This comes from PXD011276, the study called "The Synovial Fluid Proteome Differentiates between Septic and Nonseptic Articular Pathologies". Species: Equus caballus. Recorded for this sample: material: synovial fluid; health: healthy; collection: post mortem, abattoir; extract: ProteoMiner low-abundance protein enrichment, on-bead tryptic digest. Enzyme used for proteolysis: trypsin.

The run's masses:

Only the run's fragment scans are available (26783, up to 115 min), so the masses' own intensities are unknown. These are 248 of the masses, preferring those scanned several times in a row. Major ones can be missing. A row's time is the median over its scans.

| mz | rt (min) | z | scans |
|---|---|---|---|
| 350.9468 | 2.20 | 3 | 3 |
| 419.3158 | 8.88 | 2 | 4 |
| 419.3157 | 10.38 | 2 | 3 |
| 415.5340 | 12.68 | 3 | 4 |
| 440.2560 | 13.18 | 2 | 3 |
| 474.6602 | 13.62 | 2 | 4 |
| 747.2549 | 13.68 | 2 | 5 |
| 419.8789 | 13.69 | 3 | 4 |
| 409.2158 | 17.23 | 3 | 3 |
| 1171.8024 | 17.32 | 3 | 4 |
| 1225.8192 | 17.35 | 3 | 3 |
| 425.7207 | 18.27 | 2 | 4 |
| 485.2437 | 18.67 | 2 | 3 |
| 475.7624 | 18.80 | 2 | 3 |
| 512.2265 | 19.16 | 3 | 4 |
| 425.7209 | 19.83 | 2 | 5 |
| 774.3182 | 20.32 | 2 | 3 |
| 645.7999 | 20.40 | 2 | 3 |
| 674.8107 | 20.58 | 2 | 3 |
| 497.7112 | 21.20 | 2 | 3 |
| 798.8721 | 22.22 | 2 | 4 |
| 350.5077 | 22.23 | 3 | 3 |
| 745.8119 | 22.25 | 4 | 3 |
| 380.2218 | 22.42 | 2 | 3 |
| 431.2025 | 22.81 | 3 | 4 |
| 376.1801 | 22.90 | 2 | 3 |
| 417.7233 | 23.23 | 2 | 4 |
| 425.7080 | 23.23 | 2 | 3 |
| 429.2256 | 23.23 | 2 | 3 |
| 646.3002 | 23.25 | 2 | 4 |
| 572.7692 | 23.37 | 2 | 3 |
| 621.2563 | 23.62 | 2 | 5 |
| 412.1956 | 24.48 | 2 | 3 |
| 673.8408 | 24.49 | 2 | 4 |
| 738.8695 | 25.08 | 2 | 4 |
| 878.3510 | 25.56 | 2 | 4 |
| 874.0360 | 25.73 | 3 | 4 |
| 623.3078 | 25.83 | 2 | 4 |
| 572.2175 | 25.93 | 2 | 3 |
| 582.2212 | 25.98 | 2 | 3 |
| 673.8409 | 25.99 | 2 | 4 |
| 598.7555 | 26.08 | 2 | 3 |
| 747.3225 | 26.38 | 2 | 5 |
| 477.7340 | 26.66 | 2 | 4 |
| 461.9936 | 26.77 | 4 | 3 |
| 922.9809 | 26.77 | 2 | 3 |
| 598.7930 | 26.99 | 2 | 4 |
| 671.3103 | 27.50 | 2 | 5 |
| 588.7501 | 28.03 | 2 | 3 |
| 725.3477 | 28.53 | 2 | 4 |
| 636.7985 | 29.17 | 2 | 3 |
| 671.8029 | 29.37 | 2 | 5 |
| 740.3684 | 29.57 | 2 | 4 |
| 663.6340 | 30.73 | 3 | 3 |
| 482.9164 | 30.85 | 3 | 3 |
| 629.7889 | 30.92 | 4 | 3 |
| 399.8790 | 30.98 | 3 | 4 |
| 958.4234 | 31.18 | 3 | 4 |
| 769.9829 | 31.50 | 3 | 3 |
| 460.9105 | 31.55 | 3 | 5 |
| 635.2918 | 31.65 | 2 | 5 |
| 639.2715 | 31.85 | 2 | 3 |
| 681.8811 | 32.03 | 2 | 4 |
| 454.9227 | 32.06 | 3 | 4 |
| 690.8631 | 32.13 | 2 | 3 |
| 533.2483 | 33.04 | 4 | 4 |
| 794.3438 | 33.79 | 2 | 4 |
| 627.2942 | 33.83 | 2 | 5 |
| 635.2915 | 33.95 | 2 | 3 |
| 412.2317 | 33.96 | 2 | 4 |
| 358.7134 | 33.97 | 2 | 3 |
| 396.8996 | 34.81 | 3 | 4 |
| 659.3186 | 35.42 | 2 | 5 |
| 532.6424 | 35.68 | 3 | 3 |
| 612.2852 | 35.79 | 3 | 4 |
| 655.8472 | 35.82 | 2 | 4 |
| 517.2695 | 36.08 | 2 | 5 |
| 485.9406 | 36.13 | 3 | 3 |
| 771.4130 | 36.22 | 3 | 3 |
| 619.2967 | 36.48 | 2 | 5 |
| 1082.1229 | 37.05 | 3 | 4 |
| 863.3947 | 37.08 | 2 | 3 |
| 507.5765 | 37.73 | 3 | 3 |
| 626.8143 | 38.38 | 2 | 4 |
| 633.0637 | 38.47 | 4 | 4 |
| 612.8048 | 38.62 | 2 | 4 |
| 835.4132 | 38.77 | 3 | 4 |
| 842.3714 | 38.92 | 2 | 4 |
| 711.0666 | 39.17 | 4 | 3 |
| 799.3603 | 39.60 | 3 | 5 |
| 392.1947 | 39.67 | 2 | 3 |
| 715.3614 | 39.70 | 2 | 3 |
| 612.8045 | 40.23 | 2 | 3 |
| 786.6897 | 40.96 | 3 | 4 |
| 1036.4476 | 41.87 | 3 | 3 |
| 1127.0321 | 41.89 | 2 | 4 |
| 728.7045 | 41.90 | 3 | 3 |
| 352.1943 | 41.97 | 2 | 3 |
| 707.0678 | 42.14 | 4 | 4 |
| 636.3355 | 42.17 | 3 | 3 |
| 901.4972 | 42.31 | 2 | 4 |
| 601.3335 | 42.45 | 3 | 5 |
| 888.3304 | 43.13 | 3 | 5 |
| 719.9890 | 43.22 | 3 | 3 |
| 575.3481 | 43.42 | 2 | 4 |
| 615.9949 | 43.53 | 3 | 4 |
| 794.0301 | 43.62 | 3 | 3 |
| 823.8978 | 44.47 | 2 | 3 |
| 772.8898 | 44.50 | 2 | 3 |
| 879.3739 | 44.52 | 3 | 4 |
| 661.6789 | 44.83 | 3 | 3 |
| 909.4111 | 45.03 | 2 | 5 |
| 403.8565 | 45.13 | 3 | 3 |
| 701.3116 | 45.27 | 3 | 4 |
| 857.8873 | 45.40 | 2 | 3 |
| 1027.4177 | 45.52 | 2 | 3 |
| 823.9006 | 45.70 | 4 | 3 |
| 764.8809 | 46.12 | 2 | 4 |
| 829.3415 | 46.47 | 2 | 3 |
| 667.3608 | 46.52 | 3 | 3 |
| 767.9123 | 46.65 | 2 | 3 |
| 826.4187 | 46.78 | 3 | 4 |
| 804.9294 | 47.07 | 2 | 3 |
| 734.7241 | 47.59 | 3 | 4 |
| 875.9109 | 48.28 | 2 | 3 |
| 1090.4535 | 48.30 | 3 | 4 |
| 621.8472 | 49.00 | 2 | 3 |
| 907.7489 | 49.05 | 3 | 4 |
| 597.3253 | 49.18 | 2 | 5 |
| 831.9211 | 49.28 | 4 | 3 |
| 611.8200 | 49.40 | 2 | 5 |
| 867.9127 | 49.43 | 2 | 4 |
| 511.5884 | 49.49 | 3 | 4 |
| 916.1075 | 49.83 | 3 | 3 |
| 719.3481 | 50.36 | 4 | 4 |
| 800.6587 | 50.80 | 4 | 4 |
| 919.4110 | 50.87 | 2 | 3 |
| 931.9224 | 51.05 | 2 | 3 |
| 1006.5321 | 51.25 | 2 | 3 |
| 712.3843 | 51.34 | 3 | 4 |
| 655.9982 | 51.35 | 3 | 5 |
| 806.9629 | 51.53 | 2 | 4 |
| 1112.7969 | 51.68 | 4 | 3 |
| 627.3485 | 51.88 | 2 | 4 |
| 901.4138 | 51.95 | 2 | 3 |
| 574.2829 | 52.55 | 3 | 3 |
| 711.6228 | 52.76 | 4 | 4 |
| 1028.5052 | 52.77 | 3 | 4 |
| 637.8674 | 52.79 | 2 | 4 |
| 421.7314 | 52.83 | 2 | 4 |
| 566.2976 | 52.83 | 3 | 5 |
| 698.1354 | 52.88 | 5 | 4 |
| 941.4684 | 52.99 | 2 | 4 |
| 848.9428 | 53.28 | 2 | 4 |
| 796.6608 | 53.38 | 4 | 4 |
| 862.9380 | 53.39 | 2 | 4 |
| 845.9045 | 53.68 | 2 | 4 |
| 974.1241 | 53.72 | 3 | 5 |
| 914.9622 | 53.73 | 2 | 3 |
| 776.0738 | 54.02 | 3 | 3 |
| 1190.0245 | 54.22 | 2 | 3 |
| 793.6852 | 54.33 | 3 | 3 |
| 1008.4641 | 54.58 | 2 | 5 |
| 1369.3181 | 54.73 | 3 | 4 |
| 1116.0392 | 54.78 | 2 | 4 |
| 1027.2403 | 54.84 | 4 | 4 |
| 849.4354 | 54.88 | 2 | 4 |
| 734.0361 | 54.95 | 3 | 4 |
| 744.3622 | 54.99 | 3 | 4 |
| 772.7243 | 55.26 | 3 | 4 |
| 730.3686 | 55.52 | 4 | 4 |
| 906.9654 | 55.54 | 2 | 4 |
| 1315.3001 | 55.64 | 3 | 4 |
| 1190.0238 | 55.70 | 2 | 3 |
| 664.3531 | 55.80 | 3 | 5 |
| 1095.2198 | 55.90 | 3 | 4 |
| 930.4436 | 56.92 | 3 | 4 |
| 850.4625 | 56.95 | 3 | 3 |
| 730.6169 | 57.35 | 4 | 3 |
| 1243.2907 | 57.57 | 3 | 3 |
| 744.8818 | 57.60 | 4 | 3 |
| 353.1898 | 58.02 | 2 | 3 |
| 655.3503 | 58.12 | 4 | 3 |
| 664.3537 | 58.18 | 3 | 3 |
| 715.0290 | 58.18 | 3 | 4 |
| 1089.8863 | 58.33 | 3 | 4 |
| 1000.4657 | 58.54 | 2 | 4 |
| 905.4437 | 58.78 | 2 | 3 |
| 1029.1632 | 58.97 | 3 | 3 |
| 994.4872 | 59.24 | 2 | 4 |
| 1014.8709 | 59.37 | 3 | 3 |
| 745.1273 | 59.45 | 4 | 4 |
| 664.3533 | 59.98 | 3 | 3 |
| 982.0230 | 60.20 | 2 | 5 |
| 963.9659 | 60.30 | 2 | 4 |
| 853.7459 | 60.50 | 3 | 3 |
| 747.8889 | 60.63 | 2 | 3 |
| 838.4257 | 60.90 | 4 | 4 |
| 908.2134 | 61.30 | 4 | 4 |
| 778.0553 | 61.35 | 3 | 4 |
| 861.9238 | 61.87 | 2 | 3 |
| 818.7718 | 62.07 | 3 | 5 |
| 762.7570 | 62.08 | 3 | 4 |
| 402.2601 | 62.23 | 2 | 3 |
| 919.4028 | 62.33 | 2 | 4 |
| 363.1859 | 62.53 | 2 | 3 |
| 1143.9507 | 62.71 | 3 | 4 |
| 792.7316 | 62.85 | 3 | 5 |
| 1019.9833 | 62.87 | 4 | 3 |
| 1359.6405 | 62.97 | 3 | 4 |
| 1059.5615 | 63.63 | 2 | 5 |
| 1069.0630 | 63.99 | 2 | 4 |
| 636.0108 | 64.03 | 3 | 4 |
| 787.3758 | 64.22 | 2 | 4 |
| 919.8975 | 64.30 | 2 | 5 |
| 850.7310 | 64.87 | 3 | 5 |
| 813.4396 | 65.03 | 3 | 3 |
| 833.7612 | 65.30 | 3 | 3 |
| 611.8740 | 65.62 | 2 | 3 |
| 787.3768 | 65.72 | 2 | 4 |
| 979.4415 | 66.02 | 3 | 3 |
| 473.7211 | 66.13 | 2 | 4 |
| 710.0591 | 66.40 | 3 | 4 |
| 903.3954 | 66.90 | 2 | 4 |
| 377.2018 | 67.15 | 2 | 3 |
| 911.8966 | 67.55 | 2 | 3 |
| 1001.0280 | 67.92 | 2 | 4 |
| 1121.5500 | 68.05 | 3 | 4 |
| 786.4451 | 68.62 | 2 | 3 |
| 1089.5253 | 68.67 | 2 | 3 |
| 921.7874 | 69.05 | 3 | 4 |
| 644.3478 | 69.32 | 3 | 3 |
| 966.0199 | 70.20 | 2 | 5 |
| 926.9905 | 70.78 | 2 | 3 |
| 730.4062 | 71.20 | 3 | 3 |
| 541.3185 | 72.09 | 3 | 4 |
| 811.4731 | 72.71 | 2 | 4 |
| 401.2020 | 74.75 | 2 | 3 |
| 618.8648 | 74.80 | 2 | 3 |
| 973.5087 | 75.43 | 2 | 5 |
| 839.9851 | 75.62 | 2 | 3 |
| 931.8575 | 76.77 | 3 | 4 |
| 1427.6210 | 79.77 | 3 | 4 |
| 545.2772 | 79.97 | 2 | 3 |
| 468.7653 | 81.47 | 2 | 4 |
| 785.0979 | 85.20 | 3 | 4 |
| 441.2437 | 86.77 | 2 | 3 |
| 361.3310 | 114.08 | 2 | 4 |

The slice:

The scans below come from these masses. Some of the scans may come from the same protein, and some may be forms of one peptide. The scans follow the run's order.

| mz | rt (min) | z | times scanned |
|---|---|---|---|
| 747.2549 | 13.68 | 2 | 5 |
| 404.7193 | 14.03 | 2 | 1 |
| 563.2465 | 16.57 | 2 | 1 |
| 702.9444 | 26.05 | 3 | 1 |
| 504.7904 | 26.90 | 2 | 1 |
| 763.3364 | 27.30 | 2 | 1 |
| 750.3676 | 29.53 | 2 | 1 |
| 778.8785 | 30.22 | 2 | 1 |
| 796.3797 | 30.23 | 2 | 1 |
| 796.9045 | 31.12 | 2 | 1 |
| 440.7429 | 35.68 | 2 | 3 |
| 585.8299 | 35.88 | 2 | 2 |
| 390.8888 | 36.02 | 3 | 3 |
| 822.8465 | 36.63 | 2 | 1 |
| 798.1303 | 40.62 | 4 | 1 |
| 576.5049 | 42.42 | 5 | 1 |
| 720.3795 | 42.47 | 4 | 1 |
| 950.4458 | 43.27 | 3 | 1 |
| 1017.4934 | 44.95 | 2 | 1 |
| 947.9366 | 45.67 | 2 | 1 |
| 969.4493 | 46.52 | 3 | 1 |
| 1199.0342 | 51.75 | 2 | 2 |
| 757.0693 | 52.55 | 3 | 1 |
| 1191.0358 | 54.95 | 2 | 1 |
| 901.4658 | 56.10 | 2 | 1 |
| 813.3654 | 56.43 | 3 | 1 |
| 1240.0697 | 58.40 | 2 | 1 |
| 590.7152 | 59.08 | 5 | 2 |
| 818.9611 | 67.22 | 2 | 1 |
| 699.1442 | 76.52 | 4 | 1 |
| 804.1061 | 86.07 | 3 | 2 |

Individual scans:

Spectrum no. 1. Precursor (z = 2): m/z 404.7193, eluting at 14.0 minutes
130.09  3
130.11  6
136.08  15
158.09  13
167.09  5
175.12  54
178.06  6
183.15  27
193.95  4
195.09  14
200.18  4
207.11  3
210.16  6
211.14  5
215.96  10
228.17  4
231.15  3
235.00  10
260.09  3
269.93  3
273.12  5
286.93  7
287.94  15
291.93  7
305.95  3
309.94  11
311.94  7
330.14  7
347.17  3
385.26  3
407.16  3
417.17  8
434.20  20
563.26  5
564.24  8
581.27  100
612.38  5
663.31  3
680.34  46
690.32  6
Identified fragments:
y1 +R: 175.12
y3 +GD: 347.17
y4 +S: 434.20
y5 +F: 581.27
y6 +V: 680.34
b2 +KV: 228.17
y1-NH3: 158.09
y2-NH3: 273.12
y3-NH3: 330.14
y4-NH3: 417.17
y5-H2O: 563.26
y5-NH3: 564.24
y6-NH3: 663.31
b2-H2O: 210.16
b2-NH3: 211.14
a2: 200.18
SGD internal: 260.09
FSGD internal: 407.16
Proposed peptide: KVFSGDR
ID confidence: 99%

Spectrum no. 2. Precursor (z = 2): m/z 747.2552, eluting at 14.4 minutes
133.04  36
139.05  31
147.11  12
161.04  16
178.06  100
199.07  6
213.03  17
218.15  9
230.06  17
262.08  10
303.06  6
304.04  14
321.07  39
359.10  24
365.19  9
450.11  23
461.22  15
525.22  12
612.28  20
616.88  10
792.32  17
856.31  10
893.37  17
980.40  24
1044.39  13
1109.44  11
Identified fragments:
y1 +K: 147.11
y2 +A: 218.15
y3 +M(+15.99): 365.19
y4 +C(+57.02): 525.22
y7 +SED: 856.31
y9 +ST: 1044.39
b2 +C(+57.02)C(+57.02): 321.07
b3 +E: 450.11
y4-CH4SO: 461.22
y7-CH4SO: 792.32
y8-CH4SO: 893.37
y9-CH4SO: 980.40
y10-CH4SO: 1109.44
b2-H2O: 303.06
a1: 133.04
Proposed peptide: C(+57.02)C(+57.02)ESTSEDC(+57.02)M(+15.99)AK
ID confidence: 99%

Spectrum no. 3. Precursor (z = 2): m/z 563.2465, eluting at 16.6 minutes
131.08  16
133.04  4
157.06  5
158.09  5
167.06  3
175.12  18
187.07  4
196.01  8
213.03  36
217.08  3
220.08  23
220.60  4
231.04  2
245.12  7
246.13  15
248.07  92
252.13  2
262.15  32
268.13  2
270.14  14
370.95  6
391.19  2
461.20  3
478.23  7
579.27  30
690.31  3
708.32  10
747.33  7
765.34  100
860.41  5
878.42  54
Identified fragments:
y1 +R: 175.12
y2 +S: 262.15
y3 +E: 391.19
y4 +S: 478.23
y5 +T: 579.27
y6 +E: 708.32
y7 +G: 765.34
y8 +I: 878.42
b2 +SC(+57.02): 248.07
y1-NH3: 158.09
y2-NH3: 245.12
y4-NH3: 461.20
y6-H2O: 690.31
y7-H2O: 747.33
y8-H2O: 860.41
a2: 220.08
GE internal: 187.07
SE internal: 217.08
immonium C(cam): 133.04
Proposed peptide: SC(+57.02)IGETSESR
ID confidence: 99%

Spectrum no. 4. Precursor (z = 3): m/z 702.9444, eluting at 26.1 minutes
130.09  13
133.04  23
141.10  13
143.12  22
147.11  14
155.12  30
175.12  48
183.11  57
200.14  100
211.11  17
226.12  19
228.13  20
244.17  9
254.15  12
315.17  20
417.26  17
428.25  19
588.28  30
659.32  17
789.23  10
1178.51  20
Identified fragments:
y1 +K: 147.11
y3 +N(-17.03)A: 315.17
y4 +L: 428.25
y5 +C(+57.02): 588.28
y6 +A: 659.32
y11: 1178.51
b2 +NL: 228.13
y1-NH3: 130.09
b2-NH3: 211.11
a2: 200.14
immonium C(cam): 133.04
Proposed peptide: NLDEC(+57.02)C(+57.02)HSEDSTAC(+57.02)LN(-17.03)AK
ID confidence: 40%
Other candidates: something unlisted 60%

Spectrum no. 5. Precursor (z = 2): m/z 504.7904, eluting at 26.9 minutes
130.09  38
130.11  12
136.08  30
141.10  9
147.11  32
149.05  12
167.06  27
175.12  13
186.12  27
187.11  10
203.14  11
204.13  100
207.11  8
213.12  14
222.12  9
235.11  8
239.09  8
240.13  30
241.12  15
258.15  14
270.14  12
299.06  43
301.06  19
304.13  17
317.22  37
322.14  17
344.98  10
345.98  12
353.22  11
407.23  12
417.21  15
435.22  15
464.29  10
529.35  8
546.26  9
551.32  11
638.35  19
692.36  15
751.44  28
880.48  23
Identified fragments:
y1 +K: 147.11
y2 +G: 204.13
y3 +I: 317.22
y4 +F: 464.29
y5 +S: 551.32
y6 +S: 638.35
y7 +L: 751.44
y8 +E: 880.48
b2 +KE: 258.15
b6: 692.36
y1-NH3: 130.09
y2-H2O: 186.12
y2-NH3: 187.11
b2-H2O: 240.13
b2-NH3: 241.12
b3-H2O: 353.22
SF-CO internal: 207.11
SF internal: 235.11
SSF-H2O internal: 304.13
SSF internal: 322.14
LSSF internal: 435.22
Proposed peptide: KELSSFIGK
ID confidence: 99%

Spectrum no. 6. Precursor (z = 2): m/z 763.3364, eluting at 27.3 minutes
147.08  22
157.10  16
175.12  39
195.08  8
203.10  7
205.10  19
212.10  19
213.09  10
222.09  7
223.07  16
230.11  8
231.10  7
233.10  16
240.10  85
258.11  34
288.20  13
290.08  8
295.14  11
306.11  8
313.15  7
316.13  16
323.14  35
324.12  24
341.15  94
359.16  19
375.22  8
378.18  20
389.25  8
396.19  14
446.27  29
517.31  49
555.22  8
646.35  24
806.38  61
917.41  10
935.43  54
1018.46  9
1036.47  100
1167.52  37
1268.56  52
Identified fragments:
y1 +R: 175.12
y2 +L: 288.20
y3 +T: 389.25
y4 +G: 446.27
y5 +A: 517.31
y6 +E: 646.35
y7 +C(+57.02): 806.38
y8 +E: 935.43
y9 +T: 1036.47
y10 +M: 1167.52
y11 +T: 1268.56
b2 +EQ: 258.11
b3 +T: 359.16
y8-H2O: 917.41
y9-H2O: 1018.46
b2-H2O: 240.10
b3-H2O: 341.15
a2: 230.11
TE-CO internal: 203.10
TM-CO internal: 205.10
TE-H2O internal: 213.09
TE internal: 231.10
TM internal: 233.10
EC(+57.02) internal: 290.08
Proposed peptide: EQTMTEC(+57.02)EAGTLR
ID confidence: 99%

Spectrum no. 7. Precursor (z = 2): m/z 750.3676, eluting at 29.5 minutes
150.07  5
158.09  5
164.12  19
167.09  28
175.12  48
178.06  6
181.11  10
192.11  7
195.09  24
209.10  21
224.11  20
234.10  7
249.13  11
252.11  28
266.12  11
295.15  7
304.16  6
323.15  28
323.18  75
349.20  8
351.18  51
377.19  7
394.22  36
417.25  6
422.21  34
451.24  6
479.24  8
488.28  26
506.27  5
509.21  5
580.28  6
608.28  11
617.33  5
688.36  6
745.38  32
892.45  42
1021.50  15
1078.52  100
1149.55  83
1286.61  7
Identified fragments:
y1 +R: 175.12
y2 +E: 304.16
y3 +L: 417.25
y4 +A: 488.28
y5 +E: 617.33
y6 +A: 688.36
y7 +G: 745.38
y8 +F: 892.45
y9 +E: 1021.50
y10 +G: 1078.52
y11 +A: 1149.55
y12 +H: 1286.61
b4: 351.18
b5 +A: 422.21
b6 +G: 479.24
b7 +E: 608.28
y1-NH3: 158.09
a4: 323.18
a5: 394.22
a6: 451.24
a7: 580.28
GH-CO internal: 167.09
HA-CO internal: 181.11
GH internal: 195.09
HA internal: 209.10
GGH internal: 252.11
GHA internal: 266.12
GGHA internal: 323.15
Proposed peptide: VGGHAGEFGAEALER
ID confidence: 99%

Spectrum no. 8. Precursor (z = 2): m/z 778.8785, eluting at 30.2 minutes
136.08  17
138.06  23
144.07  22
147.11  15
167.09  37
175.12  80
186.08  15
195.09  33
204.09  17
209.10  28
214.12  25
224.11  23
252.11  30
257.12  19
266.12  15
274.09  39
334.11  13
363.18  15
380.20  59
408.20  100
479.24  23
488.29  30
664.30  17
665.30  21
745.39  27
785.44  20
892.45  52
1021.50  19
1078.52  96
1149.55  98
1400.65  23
Relative to scan 7, this peptide measures about 57.02 Da heavier. The peaks in common include scan 7's y1, y4, y7, y8, y9, y10 and y11. Shifted by that mass: scan 7's b4 to 408.20, b5 to 479.24, b7 to 665.30.
Identified fragments:
y1 +R: 175.12
y4 +ALE: 488.29
y7 +GAE: 745.39
y8 +F: 892.45
y9 +E: 1021.50
y10 +G: 1078.52
y11 +A: 1149.55
y14 +GGH: 1400.65
b2 +(+57.02)-VG: 214.12
b4 +GH: 408.20
b5 +A: 479.24
b7 +GE: 665.30
a4: 380.20
GH-CO internal: 167.09
GH internal: 195.09
HA internal: 209.10
GGH internal: 252.11
GHA internal: 266.12
Proposed peptide: (+57.02)-VGGHAGEFGAEALER
ID confidence: 70%
Other candidates: something unlisted 30%

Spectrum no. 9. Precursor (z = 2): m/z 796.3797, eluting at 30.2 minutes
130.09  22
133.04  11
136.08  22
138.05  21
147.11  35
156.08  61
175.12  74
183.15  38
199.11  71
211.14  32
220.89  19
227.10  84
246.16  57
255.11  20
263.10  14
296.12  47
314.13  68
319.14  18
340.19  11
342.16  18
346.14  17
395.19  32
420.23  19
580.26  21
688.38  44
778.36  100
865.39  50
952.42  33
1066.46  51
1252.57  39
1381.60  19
Identified fragments:
y1 +K: 147.11
y3 +C(+57.02)L: 420.23
y4 +C(+57.02): 580.26
y6 +PT: 778.36
y7 +S: 865.39
y8 +S: 952.42
y9 +N: 1066.46
y11 +SV: 1252.57
y12 +E: 1381.60
b2 +IP: 211.14
b3 +E: 340.19
y1-NH3: 130.09
a2: 183.15
PT internal: 199.11
PE internal: 227.10
PES-H2O internal: 296.12
PES internal: 314.13
immonium C(cam): 133.04
Proposed peptide: IPESVNSSPTC(+57.02)C(+57.02)LK
ID confidence: 99%

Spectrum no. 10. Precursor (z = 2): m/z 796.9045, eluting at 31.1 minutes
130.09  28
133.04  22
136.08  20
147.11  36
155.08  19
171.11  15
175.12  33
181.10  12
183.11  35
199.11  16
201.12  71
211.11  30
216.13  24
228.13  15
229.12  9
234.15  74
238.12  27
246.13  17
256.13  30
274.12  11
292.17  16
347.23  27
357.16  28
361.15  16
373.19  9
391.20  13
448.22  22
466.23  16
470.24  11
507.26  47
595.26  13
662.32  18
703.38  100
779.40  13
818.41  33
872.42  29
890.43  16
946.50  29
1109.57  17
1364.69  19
Identified fragments:
y1 +K: 147.11
y2 +S: 234.15
y3 +L: 347.23
y4 +C(+57.02): 507.26
y6 +PV: 703.38
y7 +D: 818.41
y8 +K: 946.50
y9 +Y: 1109.57
y12 +GPT: 1364.69
b2 +EV: 229.12
b8: 890.43
y1-NH3: 130.09
y2-H2O: 216.13
b2-H2O: 211.11
b5-H2O: 466.23
b8-H2O: 872.42
a2: 201.12
GP internal: 155.08
PT-CO internal: 171.11
PT-H2O internal: 181.10
PT internal: 199.11
GPT-H2O internal: 238.12
C(+57.02)L-CO internal: 246.13
GPT internal: 256.13
C(+57.02)L internal: 274.12
YK internal: 292.17
PVC(+57.02) internal: 357.16
C(+57.02)LS internal: 361.15
PVC(+57.02)L internal: 470.24
immonium C(cam): 133.04
immonium Y: 136.08
Proposed peptide: EVGPTYKDPVC(+57.02)LSK
ID confidence: 99%

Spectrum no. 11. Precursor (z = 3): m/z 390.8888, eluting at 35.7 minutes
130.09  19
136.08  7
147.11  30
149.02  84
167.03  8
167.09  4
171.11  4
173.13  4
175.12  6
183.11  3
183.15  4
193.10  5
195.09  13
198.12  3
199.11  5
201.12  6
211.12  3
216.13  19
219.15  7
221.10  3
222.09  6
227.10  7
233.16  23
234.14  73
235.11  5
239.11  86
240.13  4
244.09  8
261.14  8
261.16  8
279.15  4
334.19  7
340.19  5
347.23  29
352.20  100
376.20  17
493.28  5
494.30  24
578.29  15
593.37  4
Identified fragments:
y1 +K: 147.11
y2 +S: 234.14
y3 +L: 347.23
y4 +F: 494.30
y5 +V: 593.37
b2 +TH: 239.11
b3 +I: 352.20
b5 +PE: 578.29
y1-NH3: 130.09
y2-H2O: 216.13
b2-H2O: 221.10
b3-H2O: 334.19
a2: 211.12
LS-CO internal: 173.13
LS-H2O internal: 183.11
PE-CO internal: 199.11
LS internal: 201.12
PE internal: 227.10
FL-CO internal: 233.16
FL internal: 261.16
IPE internal: 340.19
Proposed peptide: THIPEVFLSK
ID confidence: 99%

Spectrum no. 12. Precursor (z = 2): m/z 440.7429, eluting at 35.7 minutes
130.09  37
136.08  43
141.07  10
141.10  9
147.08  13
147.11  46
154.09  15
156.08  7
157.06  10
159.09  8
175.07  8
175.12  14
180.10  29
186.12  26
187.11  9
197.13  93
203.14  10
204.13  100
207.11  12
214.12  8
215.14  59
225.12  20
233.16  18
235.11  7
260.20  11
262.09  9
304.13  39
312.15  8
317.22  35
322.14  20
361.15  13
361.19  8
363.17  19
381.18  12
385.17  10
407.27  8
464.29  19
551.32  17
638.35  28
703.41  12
Against scan 5, the neutral mass is about 128.09 Da lighter. The peaks in common include that scan's y1, y2, y3, y4, y5 and y6.
Identified fragments:
y1 +K: 147.11
y2 +G: 204.13
y3 +I: 317.22
y4 +F: 464.29
y5 +S: 551.32
y6 +S: 638.35
y1-NH3: 130.09
y2-H2O: 186.12
y2-NH3: 187.11
b2-H2O: 225.12
b3-H2O: 312.15
a2: 215.14
SS-CO internal: 147.08
SS-H2O internal: 157.06
SS internal: 175.07
SF-CO internal: 207.11
SF internal: 235.11
SSF-H2O internal: 304.13
SSF internal: 322.14
Proposed peptide: ELSSFIGK
ID confidence: 99%

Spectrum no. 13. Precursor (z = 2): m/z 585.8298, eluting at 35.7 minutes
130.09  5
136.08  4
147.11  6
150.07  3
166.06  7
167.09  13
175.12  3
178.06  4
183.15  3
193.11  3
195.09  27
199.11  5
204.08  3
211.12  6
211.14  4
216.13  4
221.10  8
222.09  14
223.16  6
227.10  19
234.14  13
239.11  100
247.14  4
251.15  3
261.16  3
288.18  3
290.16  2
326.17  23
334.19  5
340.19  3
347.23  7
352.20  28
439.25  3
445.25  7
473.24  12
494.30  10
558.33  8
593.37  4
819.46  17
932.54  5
Same neutral mass as scan 11, at another charge and at about the same time. Shared peaks include that scan's b2, b3, y1, y2, y3, y4 and y5.
Identified fragments:
y1 +K: 147.11
y2 +S: 234.14
y3 +L: 347.23
y4 +F: 494.30
y5 +V: 593.37
y7 +PE: 819.46
y8 +I: 932.54
b2 +TH: 239.11
b3 +I: 352.20
y1-NH3: 130.09
y2-H2O: 216.13
y5-H2O 2+: 288.18
b2-H2O: 221.10
b3-H2O: 334.19
a2: 211.12
IP-CO internal: 183.15
PE-CO internal: 199.11
IP internal: 211.14
HI-CO internal: 223.16
PE internal: 227.10
VF internal: 247.14
HI internal: 251.15
FL internal: 261.16
PEV internal: 326.17
IPE internal: 340.19
IPEV internal: 439.25
PEVF internal: 473.24
Proposed peptide: THIPEVFLSK
ID confidence: 99%

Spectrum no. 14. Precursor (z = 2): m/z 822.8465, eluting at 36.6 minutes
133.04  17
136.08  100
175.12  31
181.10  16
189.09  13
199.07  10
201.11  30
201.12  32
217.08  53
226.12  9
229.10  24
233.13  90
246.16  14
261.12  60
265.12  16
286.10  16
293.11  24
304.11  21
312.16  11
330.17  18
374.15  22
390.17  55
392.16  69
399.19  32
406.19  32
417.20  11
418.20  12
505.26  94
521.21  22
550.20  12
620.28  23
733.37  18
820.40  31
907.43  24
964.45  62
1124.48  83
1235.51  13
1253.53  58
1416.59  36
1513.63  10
Identified fragments:
y1 +R: 175.12
y2 +A: 246.16
y3 +C(+57.02): 406.19
y4 +V: 505.26
y5 +D: 620.28
y6 +L: 733.37
y7 +S: 820.40
y8 +S: 907.43
y9 +G: 964.45
y10 +C(+57.02): 1124.48
y11 +E: 1253.53
y12 +Y: 1416.59
y13 +P: 1513.63
b2 +MP: 229.10
b3 +Y: 392.16
b4 +E: 521.21
y11-H2O: 1235.51
b3-H2O: 374.15
a2: 201.11
SL internal: 201.12
PY-CO internal: 233.13
PY internal: 261.12
YE-CO internal: 265.12
YE internal: 293.11
PYE internal: 390.17
PYEC(+57.02) internal: 550.20
immonium C(cam): 133.04
immonium Y: 136.08
Proposed peptide: MPYEC(+57.02)GSSLDVC(+57.02)AR
ID confidence: 99%

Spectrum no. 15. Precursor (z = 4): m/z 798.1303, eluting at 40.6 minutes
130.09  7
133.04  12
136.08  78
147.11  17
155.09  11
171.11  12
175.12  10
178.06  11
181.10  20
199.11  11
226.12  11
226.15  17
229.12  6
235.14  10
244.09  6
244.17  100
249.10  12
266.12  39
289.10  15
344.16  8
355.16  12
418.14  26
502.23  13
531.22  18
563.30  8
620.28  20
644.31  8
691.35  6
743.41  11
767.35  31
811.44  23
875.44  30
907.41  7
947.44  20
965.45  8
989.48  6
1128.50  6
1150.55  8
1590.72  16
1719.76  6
Identified fragments:
y1 +K: 147.11
y2 +P: 244.17
b2 +HQ: 266.12
b5 +PQE: 620.28
b6 +F: 767.35
b8 +PT: 965.45
b9 +Y: 1128.50
y1-NH3: 130.09
y2-H2O: 226.15
y4-H2O 2+: 235.14
b2-NH3: 249.10
b8-H2O: 947.44
PT-CO internal: 171.11
PT-H2O internal: 181.10
PT internal: 199.11
QP internal: 226.12
VE internal: 229.12
NE internal: 244.09
PQE internal: 355.16
PQEF internal: 502.23
immonium C(cam): 133.04
immonium Y: 136.08
Proposed peptide: HQPQEFPTYVEPTNEEIC(+57.02)EAFRKDPK
ID confidence: 90%

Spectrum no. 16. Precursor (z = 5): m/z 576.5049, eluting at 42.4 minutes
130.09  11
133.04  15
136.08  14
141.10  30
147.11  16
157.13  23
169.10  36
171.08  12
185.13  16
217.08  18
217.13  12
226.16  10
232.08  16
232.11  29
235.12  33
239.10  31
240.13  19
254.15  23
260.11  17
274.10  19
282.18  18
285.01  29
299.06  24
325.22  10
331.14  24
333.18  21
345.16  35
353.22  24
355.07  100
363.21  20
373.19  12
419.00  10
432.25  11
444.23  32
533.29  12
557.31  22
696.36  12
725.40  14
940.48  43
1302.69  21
Identified fragments:
y1 +K: 147.11
y3 +GE: 333.18
y4 +V: 432.25
y5 +T: 533.29
y6 +Y: 696.36
y8 +PF: 940.48
y11 +PHK: 1302.69
b2 +IA: 185.13
b3 +C(+57.02): 345.16
b4 +V: 444.23
b5 +L: 557.31
b7 +PA: 725.40
y1-NH3: 130.09
a2: 157.13
TDG internal: 274.10
LPA internal: 282.18
AC(+57.02)V internal: 331.14
PHK internal: 363.21
C(+57.02)VL internal: 373.19
immonium C(cam): 133.04
immonium Y: 136.08
Proposed peptide: IAC(+57.02)VLPALTDGIQSHPHKPFYTVGEK
ID confidence: 90%

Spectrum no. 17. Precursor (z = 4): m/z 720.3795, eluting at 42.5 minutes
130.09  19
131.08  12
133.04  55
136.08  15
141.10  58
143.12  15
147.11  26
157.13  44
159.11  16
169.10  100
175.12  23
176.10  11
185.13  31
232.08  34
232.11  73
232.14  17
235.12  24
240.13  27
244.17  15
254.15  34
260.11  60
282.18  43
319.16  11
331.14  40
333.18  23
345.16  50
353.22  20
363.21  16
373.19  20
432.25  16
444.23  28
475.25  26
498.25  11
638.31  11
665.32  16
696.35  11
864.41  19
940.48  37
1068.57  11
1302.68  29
The same neutral mass as scan 16, at another charge and at about the same time. Shared peaks include that scan's b3, b4, y1, y3, y4, y6, y8 and y11.
Identified fragments:
y1 +K: 147.11
y3 +GE: 333.18
y4 +V: 432.25
y6 +YT: 696.35
y8 +PF: 940.48
y9 +K: 1068.57
y11 +PH: 1302.68
b2 +IA: 185.13
b3 +C(+57.02): 345.16
b4 +V: 444.23
y1-NH3: 130.09
a2: 157.13
LPA internal: 282.18
AC(+57.02)V internal: 331.14
PHK internal: 363.21
C(+57.02)VL internal: 373.19
PALTD internal: 498.25
immonium C(cam): 133.04
immonium Y: 136.08
Proposed peptide: IAC(+57.02)VLPALTDGIQSHPHKPFYTVGEK
ID confidence: 90%

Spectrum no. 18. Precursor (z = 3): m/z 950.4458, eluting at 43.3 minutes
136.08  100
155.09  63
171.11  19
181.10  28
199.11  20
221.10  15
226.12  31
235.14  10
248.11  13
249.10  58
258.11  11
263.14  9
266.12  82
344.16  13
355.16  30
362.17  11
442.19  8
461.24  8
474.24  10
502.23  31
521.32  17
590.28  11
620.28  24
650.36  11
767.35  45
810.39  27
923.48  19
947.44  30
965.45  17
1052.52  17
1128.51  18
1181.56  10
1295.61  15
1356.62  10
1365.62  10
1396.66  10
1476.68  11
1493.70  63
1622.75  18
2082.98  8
Against scan 15, the neutral mass is about 340.18 Da lighter. Shared peaks include that scan's b2, b5, b6, b8 and b9.
Identified fragments:
y4: 521.32
y5 +E: 650.36
y6 +C(+57.02): 810.39
y7 +I: 923.48
y8 +E: 1052.52
y9 +E: 1181.56
y10 +N: 1295.61
y11 +T: 1396.66
y12 +P: 1493.70
y13 +E: 1622.75
y17: 2082.98
b2 +HQ: 266.12
b5 +PQE: 620.28
b6 +F: 767.35
b8 +PT: 965.45
b9 +Y: 1128.51
b11 +VE: 1356.62
y12-NH3: 1476.68
b2-H2O: 248.11
b2-NH3: 249.10
b8-H2O: 947.44
PT-CO internal: 171.11
PT-H2O internal: 181.10
PT internal: 199.11
QP internal: 226.12
YV-CO internal: 235.14
QE internal: 258.11
YV internal: 263.14
PTY-H2O internal: 344.16
PQE internal: 355.16
PTY internal: 362.17
EPTN internal: 442.19
PTYV internal: 461.24
PQEF internal: 502.23
PTYVE internal: 590.28
immonium Y: 136.08
Proposed peptide: HQPQEFPTYVEPTNEEIC(+57.02)EAFRK
ID confidence: 99%

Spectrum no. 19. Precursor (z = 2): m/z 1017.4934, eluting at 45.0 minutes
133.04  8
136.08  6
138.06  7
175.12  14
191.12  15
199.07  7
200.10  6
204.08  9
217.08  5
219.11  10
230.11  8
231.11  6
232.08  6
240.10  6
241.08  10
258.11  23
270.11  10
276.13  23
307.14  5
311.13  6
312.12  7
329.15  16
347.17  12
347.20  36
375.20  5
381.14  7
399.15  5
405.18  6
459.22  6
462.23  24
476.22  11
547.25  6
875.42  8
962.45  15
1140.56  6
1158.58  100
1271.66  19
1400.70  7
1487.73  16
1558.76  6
Identified fragments:
y1 +R: 175.12
y3 +AT: 347.20
y4 +D: 462.23
y8: 875.42
y9 +S: 962.45
y11 +PV: 1158.58
y12 +L: 1271.66
y13 +E: 1400.70
y14 +S: 1487.73
y15 +A: 1558.76
b2 +AF: 219.11
b3 +Q: 347.17
b4 +E: 476.22
b5 +A: 547.25
y11-H2O: 1140.56
a2: 191.12
SE-H2O internal: 199.07
SE internal: 217.08
QE-CO internal: 230.11
QE-H2O internal: 240.10
QE internal: 258.11
FQ internal: 276.13
QEA-H2O internal: 311.13
QEA internal: 329.15
FQE internal: 405.18
Proposed peptide: AFQEASELPVSGQLDDATR
ID confidence: 99%

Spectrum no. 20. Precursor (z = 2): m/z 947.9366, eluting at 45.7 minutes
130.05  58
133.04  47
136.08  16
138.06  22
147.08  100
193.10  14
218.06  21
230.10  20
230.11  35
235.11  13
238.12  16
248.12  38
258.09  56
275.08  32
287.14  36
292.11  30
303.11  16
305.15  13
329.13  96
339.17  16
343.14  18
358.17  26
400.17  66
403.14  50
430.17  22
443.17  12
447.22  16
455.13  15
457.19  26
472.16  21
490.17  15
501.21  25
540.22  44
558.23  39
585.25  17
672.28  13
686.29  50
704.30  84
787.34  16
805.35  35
Identified fragments:
y1 +Q: 147.08
y2 +T: 248.12
y3 +G: 305.15
y5 +AA: 447.22
y7 +PC(+57.02): 704.30
y8 +T: 805.35
b2 +C(+57.02)G: 218.06
b3 +G: 275.08
b4 +Q: 403.14
b5 +S: 490.17
y1-NH3: 130.05
y2-H2O: 230.11
y3-H2O: 287.14
y4-H2O: 358.17
y7-H2O: 686.29
y8-H2O: 787.34
b5-H2O: 472.16
b6-H2O: 585.25
b7-H2O: 672.28
a1: 133.04
PC(+57.02)-CO internal: 230.10
PC(+57.02) internal: 258.09
C(+57.02)AA internal: 303.11
PC(+57.02)A internal: 329.13
PC(+57.02)AA internal: 400.17
TPC(+57.02)A internal: 430.17
PC(+57.02)AAG internal: 457.19
PC(+57.02)AAGT internal: 558.23
Proposed peptide: C(+57.02)GGQSISVTSITPC(+57.02)AAGTQ
ID confidence: 99%

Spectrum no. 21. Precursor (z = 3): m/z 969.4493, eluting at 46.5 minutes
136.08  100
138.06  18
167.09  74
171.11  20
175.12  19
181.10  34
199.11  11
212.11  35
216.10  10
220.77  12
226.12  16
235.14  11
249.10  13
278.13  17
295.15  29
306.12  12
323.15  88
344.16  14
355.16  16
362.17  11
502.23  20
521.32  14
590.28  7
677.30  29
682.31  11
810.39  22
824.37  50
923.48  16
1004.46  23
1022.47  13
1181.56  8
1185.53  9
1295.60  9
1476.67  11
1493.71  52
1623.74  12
Compared with scan 18, the neutral mass is about 57.01 Da heavier. Recurring here: scan 18's y4, y6, y7, y9, y10 and y12. Moved by the same mass: scan 18's b5 to 677.30, b6 to 824.37, b8 to 1022.47, b9 to 1185.53.
Identified fragments:
y4: 521.32
y6 +C(+57.02)E: 810.39
y7 +I: 923.48
y9 +EE: 1181.56
y10 +N: 1295.60
y12 +PT: 1493.71
b2 +(+57.02)-HQ: 323.15
b5 +PQE: 677.30
b6 +F: 824.37
b8 +PT: 1022.47
b9 +Y: 1185.53
y12-NH3: 1476.67
b2-NH3: 306.12
b8-H2O: 1004.46
a1: 167.09
a2: 295.15
PT-CO internal: 171.11
PT-H2O internal: 181.10
PT internal: 199.11
TN internal: 216.10
QP internal: 226.12
PTY-H2O internal: 344.16
PQE internal: 355.16
PTY internal: 362.17
PQEF internal: 502.23
PTYVE internal: 590.28
immonium Y: 136.08
Proposed peptide: (+57.02)-HQPQEFPTYVEPTNEEIC(+57.02)EAFRK
ID confidence: 55%
Other candidates: H(+57.02)QPQEFPTYVEPTNEEIC(+57.02)EAFRK 15%; something unlisted 30%

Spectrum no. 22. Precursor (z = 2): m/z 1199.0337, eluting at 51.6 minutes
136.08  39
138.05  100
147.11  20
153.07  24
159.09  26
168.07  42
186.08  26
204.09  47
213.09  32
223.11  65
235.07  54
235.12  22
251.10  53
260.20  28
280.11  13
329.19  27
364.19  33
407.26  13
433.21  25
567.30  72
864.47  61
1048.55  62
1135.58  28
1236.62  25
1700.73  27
Identified fragments:
y1 +K: 147.11
y2 +L: 260.20
y3 +F: 407.26
y4 +C(+57.02): 567.30
y7 +PTV: 864.47
y9 +PS: 1048.55
y10 +S: 1135.58
y11 +T: 1236.62
y15: 1700.73
b2 +SY: 251.10
b3 +L: 364.19
b4-H2O: 433.21
a2: 223.11
SM(+15.99) internal: 235.07
immonium Y: 136.08
Proposed peptide: SYLSM(+15.99)VGSC(+57.02)C(+57.02)TSPSPTVC(+57.02)FLK
ID confidence: 99%

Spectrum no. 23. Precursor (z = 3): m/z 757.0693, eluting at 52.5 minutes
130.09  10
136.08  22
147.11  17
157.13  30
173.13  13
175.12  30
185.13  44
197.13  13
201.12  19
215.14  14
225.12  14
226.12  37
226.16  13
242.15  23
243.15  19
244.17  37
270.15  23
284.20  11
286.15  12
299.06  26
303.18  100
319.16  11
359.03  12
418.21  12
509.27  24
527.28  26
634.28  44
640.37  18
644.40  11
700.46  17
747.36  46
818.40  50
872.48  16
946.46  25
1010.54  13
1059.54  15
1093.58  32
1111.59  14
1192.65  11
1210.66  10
Identified fragments:
y1 +R: 175.12
y2 +Q: 303.18
y3 +D: 418.21
y5 +SE: 634.28
y6 +L: 747.36
y7 +A: 818.40
y8 +Q: 946.46
y9 +L: 1059.54
b2 +IA: 185.13
b3 +V: 284.20
b11: 1010.54
b12 +T: 1111.59
b13 +V: 1210.66
y2-NH3: 286.15
b12-H2O: 1093.58
b13-H2O: 1192.65
a2: 157.13
TV-CO internal: 173.13
TV internal: 201.12
LQ internal: 242.15
Proposed peptide: IAVIGHSFGGATVLQALSEDQR
ID confidence: 99%

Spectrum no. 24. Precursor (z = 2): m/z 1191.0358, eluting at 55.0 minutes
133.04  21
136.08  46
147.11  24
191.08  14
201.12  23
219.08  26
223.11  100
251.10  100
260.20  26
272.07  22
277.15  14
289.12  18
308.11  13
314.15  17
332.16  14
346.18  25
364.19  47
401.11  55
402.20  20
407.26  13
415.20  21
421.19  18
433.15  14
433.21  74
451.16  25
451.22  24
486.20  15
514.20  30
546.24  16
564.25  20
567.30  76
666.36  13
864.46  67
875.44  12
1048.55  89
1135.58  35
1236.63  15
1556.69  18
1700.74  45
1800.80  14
Compared with scan 22, this peptide measures about 16.00 Da lighter. Recurring here: scan 22's y2, y3, y4, y7, y9, y10, y11 and y15.
Identified fragments:
y1 +K: 147.11
y2 +L: 260.20
y3 +F: 407.26
y4 +C(+57.02): 567.30
y5 +V: 666.36
y7 +PT: 864.46
y9 +PS: 1048.55
y10 +S: 1135.58
y11 +T: 1236.63
y13 +C(+57.02)C(+57.02): 1556.69
y15 +GS: 1700.74
b2 +SY: 251.10
b3 +L: 364.19
b4 +S: 451.22
b3-H2O: 346.18
b4-H2O: 433.21
b5-H2O: 564.25
a2: 223.11
SM-CO internal: 191.08
LS internal: 201.12
SM internal: 219.08
YL internal: 277.15
C(+57.02)F internal: 308.11
LSM-H2O internal: 314.15
LSM internal: 332.16
C(+57.02)FL internal: 421.19
immonium C(cam): 133.04
immonium Y: 136.08
Proposed peptide: SYLSMVGSC(+57.02)C(+57.02)TSPSPTVC(+57.02)FLK
ID confidence: 99%

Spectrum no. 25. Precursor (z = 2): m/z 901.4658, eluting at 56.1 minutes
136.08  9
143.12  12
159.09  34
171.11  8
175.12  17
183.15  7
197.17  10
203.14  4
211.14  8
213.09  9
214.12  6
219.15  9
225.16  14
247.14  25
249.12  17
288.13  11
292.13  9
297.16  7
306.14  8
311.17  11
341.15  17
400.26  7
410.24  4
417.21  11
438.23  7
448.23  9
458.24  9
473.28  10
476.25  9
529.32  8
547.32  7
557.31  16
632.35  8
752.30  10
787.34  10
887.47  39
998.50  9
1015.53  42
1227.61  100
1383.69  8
Identified fragments:
y1 +R: 175.12
y3 +SW: 448.23
y5 +AI: 632.35
y8 +PSA: 887.47
y9 +Q: 1015.53
y11 +PD: 1227.61
y13 +GV: 1383.69
b2 +GL: 171.11
b5 +FTG: 476.25
y9-NH3: 998.50
b5-H2O: 458.24
b6-H2O: 557.31
a2: 143.12
PD internal: 213.09
FT internal: 249.12
FTG-H2O internal: 288.13
FTG internal: 306.14
PDQ internal: 341.15
immonium W: 159.09
Proposed peptide: GLFTGVPDQPSAAISWR
ID confidence: 99%

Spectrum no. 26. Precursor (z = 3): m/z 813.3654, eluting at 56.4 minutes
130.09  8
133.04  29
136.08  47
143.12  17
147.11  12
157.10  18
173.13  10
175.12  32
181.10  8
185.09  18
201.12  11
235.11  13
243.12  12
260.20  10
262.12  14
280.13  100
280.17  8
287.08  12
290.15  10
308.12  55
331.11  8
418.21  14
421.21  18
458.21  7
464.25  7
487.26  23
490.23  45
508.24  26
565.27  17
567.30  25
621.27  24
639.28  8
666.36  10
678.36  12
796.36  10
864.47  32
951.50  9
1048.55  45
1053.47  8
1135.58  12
Against scan 24, this peptide measures about 57.02 Da heavier. Shared peaks include that scan's y1, y2, y4, y5, y7, y9 and y10. Shifted by that mass: that scan's b2 to 308.12, b3 to 421.21, b4 to 508.24.
Identified fragments:
y1 +K: 147.11
y2 +L: 260.20
y4 +C(+57.02)F: 567.30
y5 +V: 666.36
y7 +PT: 864.47
y8 +S: 951.50
y9 +P: 1048.55
y10 +S: 1135.58
b2 +(+57.02)-SY: 308.12
b3 +L: 421.21
b4 +S: 508.24
b5 +M: 639.28
y1-NH3: 130.09
b4-H2O: 490.23
b5-H2O: 621.27
a2: 280.13
VG internal: 157.10
LS-CO internal: 173.13
SP internal: 185.09
LS internal: 201.12
PTVC(+57.02) internal: 458.21
immonium C(cam): 133.04
immonium Y: 136.08
Proposed peptide: (+57.02)-SYLSMVGSC(+57.02)C(+57.02)TSPSPTVC(+57.02)FLK
ID confidence: 70%
Other candidates: something unlisted 30%

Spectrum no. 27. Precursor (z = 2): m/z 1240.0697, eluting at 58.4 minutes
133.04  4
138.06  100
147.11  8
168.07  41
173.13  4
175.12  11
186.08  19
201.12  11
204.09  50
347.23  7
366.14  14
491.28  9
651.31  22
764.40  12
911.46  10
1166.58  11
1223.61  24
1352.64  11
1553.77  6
Identified fragments:
y1 +K: 147.11
y3 +SL: 347.23
y5 +GS: 491.28
y6 +C(+57.02): 651.31
y7 +L: 764.40
y8 +F: 911.46
y11 +PSA: 1166.58
y12 +G: 1223.61
y13 +E: 1352.64
b2 +VT: 201.12
a2: 173.13
immonium C(cam): 133.04
Proposed peptide: VTFSC(+57.02)SGGMSLEGPSAFLC(+57.02)GSSLK
ID confidence: 90%

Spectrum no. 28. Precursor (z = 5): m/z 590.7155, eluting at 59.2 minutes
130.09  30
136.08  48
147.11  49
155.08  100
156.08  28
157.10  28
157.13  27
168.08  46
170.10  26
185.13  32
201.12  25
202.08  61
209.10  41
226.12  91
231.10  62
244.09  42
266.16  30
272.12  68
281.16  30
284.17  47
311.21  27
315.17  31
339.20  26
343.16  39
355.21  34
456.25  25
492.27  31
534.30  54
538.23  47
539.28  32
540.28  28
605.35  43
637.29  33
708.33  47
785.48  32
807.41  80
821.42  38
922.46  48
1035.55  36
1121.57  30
Identified fragments:
y1 +K: 147.11
y2 +H: 284.17
y3 +A: 355.21
y4 +H: 492.27
y5 +L: 605.35
y7 +SD: 807.41
y10 +SNL: 1121.57
b2 +VG: 157.10
b3 +D: 272.12
b4 +A: 343.16
b5 +L: 456.25
y1-NH3: 130.09
y2-H2O: 266.16
b6-H2O: 539.28
a4: 315.17
PGA internal: 226.12
GDA internal: 244.09
LPGA internal: 339.20
PGALSN internal: 540.28
Proposed peptide: VGDALTLAVGHLDDLPGALSNLSDLHAHK
ID confidence: 90%

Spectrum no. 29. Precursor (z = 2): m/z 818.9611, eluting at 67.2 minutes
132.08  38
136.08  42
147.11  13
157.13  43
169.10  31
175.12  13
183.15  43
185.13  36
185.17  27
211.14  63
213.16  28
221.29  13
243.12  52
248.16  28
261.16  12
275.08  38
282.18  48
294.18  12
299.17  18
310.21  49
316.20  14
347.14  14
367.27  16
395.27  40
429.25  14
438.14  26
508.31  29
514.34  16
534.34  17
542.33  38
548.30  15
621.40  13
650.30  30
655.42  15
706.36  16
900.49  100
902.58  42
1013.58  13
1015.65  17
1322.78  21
Identified fragments:
y1 +K: 147.11
y2 +T: 248.16
y4 +FI: 508.31
y5 +I: 621.40
y8 +PAI: 902.58
y9 +L: 1015.65
b2 +AL: 185.13
b3 +N: 299.17
a2: 157.13
LPA internal: 282.18
LPAI internal: 395.27
NC(+57.02)Y internal: 438.14
PAIIF internal: 542.33
PAIIFI internal: 655.42
immonium Y: 136.08
Proposed peptide: ALNC(+57.02)YLPAIIFITK
ID confidence: 99%

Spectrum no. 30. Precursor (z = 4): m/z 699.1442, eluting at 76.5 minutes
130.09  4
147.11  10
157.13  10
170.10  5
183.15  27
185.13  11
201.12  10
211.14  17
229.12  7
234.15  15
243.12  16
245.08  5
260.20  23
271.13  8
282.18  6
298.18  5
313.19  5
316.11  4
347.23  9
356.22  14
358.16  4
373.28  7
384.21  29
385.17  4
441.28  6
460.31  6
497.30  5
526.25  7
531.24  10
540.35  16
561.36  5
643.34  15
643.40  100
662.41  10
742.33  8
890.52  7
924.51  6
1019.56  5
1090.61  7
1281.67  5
Identified fragments:
y1 +K: 147.11
y2 +S: 234.15
y3 +L: 347.23
y4 +I: 460.31
y5 +T: 561.36
y6 +T: 662.41
y8 +DI: 890.52
y9 +E: 1019.56
y10 +A: 1090.61
b2 +LA: 185.13
b3 +Q: 313.19
b4 +K: 441.28
b5 +V: 540.35
b9: 924.51
b12 +LED: 1281.67
y1-NH3: 130.09
a2: 157.13
PLA internal: 282.18
VPT internal: 298.18
AED internal: 316.11
DLE internal: 358.16
PTAD internal: 385.17
PLAED internal: 526.25
Proposed peptide: LAQKVPTADLEDVLPLAEDITTILSK
ID confidence: 99%

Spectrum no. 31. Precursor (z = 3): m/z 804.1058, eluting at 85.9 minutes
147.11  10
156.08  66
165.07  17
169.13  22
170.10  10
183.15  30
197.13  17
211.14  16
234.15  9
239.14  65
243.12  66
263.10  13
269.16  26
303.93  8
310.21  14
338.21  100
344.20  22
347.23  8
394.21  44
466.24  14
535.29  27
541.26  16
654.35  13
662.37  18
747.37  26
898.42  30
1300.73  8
Identified fragments:
y1 +K: 147.11
y2 +S: 234.15
y3 +L: 347.23
y12: 1300.73
b5: 541.26
b6 +L: 654.35
b8 +ED: 898.42
Proposed peptide: (+57.02)-VPTADLEDVLPLAEDITTILSK
ID confidence: 30%
Other candidates: VPTAD(+57.02)LEDVLPLAEDITTILSK 5%; something unlisted 65%

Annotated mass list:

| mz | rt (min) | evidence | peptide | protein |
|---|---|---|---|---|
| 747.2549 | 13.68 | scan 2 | C(+57.02)C(+57.02)ESTSEDC(+57.02)M(+15.99)AK | Vitamin D-binding protein (F6T0P6) |
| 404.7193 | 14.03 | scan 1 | KVFSGDR | Complement component C7 (A0A9L0TLN0) |
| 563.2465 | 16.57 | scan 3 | SC(+57.02)IGETSESR | Complement component C7 (A0A9L0TLN0) |
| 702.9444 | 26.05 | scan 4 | NLDEC(+57.02)C(+57.02)HSEDSTAC(+57.02)LN(-17.03)AK (only a guess) | Vitamin D-binding protein (F6T0P6), if the peptide is right |
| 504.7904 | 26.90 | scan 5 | KELSSFIGK | Vitamin D-binding protein (F6T0P6) |
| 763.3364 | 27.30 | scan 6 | EQTMTEC(+57.02)EAGTLR | Complement component C7 (A0A9L0TLN0) |
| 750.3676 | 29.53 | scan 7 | VGGHAGEFGAEALER | a variant or close relative of HBA |
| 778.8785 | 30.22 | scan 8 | (+57.02)-VGGHAGEFGAEALER (uncertain) | a variant or close relative of HBA, if the peptide is right |
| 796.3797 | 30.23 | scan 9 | IPESVNSSPTC(+57.02)C(+57.02)LK | CCL16 |
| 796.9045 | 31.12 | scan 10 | EVGPTYKDPVC(+57.02)LSK | Ceruloplasmin (F6PQ46) |
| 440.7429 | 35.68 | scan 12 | ELSSFIGK | Vitamin D-binding protein (F6T0P6) |
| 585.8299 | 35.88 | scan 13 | THIPEVFLSK | Vitamin D-binding protein (F6T0P6) |
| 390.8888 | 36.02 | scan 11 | THIPEVFLSK | Vitamin D-binding protein (F6T0P6) |
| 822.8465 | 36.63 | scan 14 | MPYEC(+57.02)GSSLDVC(+57.02)AR | Complement component C7 (A0A9L0TLN0) |
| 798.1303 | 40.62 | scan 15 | HQPQEFPTYVEPTNEEIC(+57.02)EAFRKDPK | Vitamin D-binding protein (F6T0P6) |
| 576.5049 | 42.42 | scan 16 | IAC(+57.02)VLPALTDGIQSHPHKPFYTVGEK | Complement component C7 (A0A9L0TLN0) |
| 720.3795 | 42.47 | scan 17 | IAC(+57.02)VLPALTDGIQSHPHKPFYTVGEK | Complement component C7 (A0A9L0TLN0) |
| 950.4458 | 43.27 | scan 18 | HQPQEFPTYVEPTNEEIC(+57.02)EAFRK | Vitamin D-binding protein (F6T0P6) |
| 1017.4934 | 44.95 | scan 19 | AFQEASELPVSGQLDDATR | MMP19 |
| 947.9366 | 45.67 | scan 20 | C(+57.02)GGQSISVTSITPC(+57.02)AAGTQ | Complement component C7 (A0A9L0TLN0) |
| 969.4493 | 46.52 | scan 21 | (+57.02)-HQPQEFPTYVEPTNEEIC(+57.02)EAFRK (uncertain) | Vitamin D-binding protein (F6T0P6), if the peptide is right |
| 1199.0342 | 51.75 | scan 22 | SYLSM(+15.99)VGSC(+57.02)C(+57.02)TSPSPTVC(+57.02)FLK | Vitamin D-binding protein (F6T0P6) |
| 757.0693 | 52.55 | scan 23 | IAVIGHSFGGATVLQALSEDQR | PLA2G7 |
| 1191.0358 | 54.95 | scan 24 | SYLSMVGSC(+57.02)C(+57.02)TSPSPTVC(+57.02)FLK | Vitamin D-binding protein (F6T0P6) |
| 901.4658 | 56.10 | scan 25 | GLFTGVPDQPSAAISWR | MMP19 |
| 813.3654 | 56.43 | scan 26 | (+57.02)-SYLSMVGSC(+57.02)C(+57.02)TSPSPTVC(+57.02)FLK (uncertain) | Vitamin D-binding protein (F6T0P6), if the peptide is right |
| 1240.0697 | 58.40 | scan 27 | VTFSC(+57.02)SGGMSLEGPSAFLC(+57.02)GSSLK | Complement component C7 (A0A9L0TLN0) |
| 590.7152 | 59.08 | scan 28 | VGDALTLAVGHLDDLPGALSNLSDLHAHK | HBA (or a close relative) |
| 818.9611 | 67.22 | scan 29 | ALNC(+57.02)YLPAIIFITK | CCL16 |
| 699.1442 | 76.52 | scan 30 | LAQKVPTADLEDVLPLAEDITTILSK | Vitamin D-binding protein (F6T0P6) |
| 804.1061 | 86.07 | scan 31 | (+57.02)-VPTADLEDVLPLAEDITTILSK (only a guess) | Vitamin D-binding protein (F6T0P6), if the peptide is right |

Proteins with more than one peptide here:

- Scans 1, 3, 6, 14, 16, 17, 20 and 27: 7 peptides of Complement component C7 (C7, A0A9L0TLN0). These scans cover residues 380-386, 747-756, 842-891, 930-943 and 1025-1056 of its 1056 residues.
- Scans 2, 5, 11, 12, 13, 15, 18, 22, 24 and 30: 8 peptides of Vitamin D-binding protein (GC, F6T0P6). These scans cover residues 142-167, 195-215, 253-290, 368-377 and 408-416 of its 488 residues. Scans 4, 21, 26 and 31 may belong here too.
- Scans 7 and 28: 2 peptides of Hemoglobin subunit alpha (HBA, P01958) or of its close relatives. Scan 8 may belong here too.
- Scans 9 and 29: 2 peptides of C-C motif chemokine (CCL16, A0A9L0RAR0). These scans cover residues 82-95 and 112-125 of its 164 residues.
- Scans 19 and 25: 2 peptides of Matrix metalloproteinase-19 (MMP19, A0A9L0TG68). These scans cover residues 124-142 and 484-500 of its 559 residues.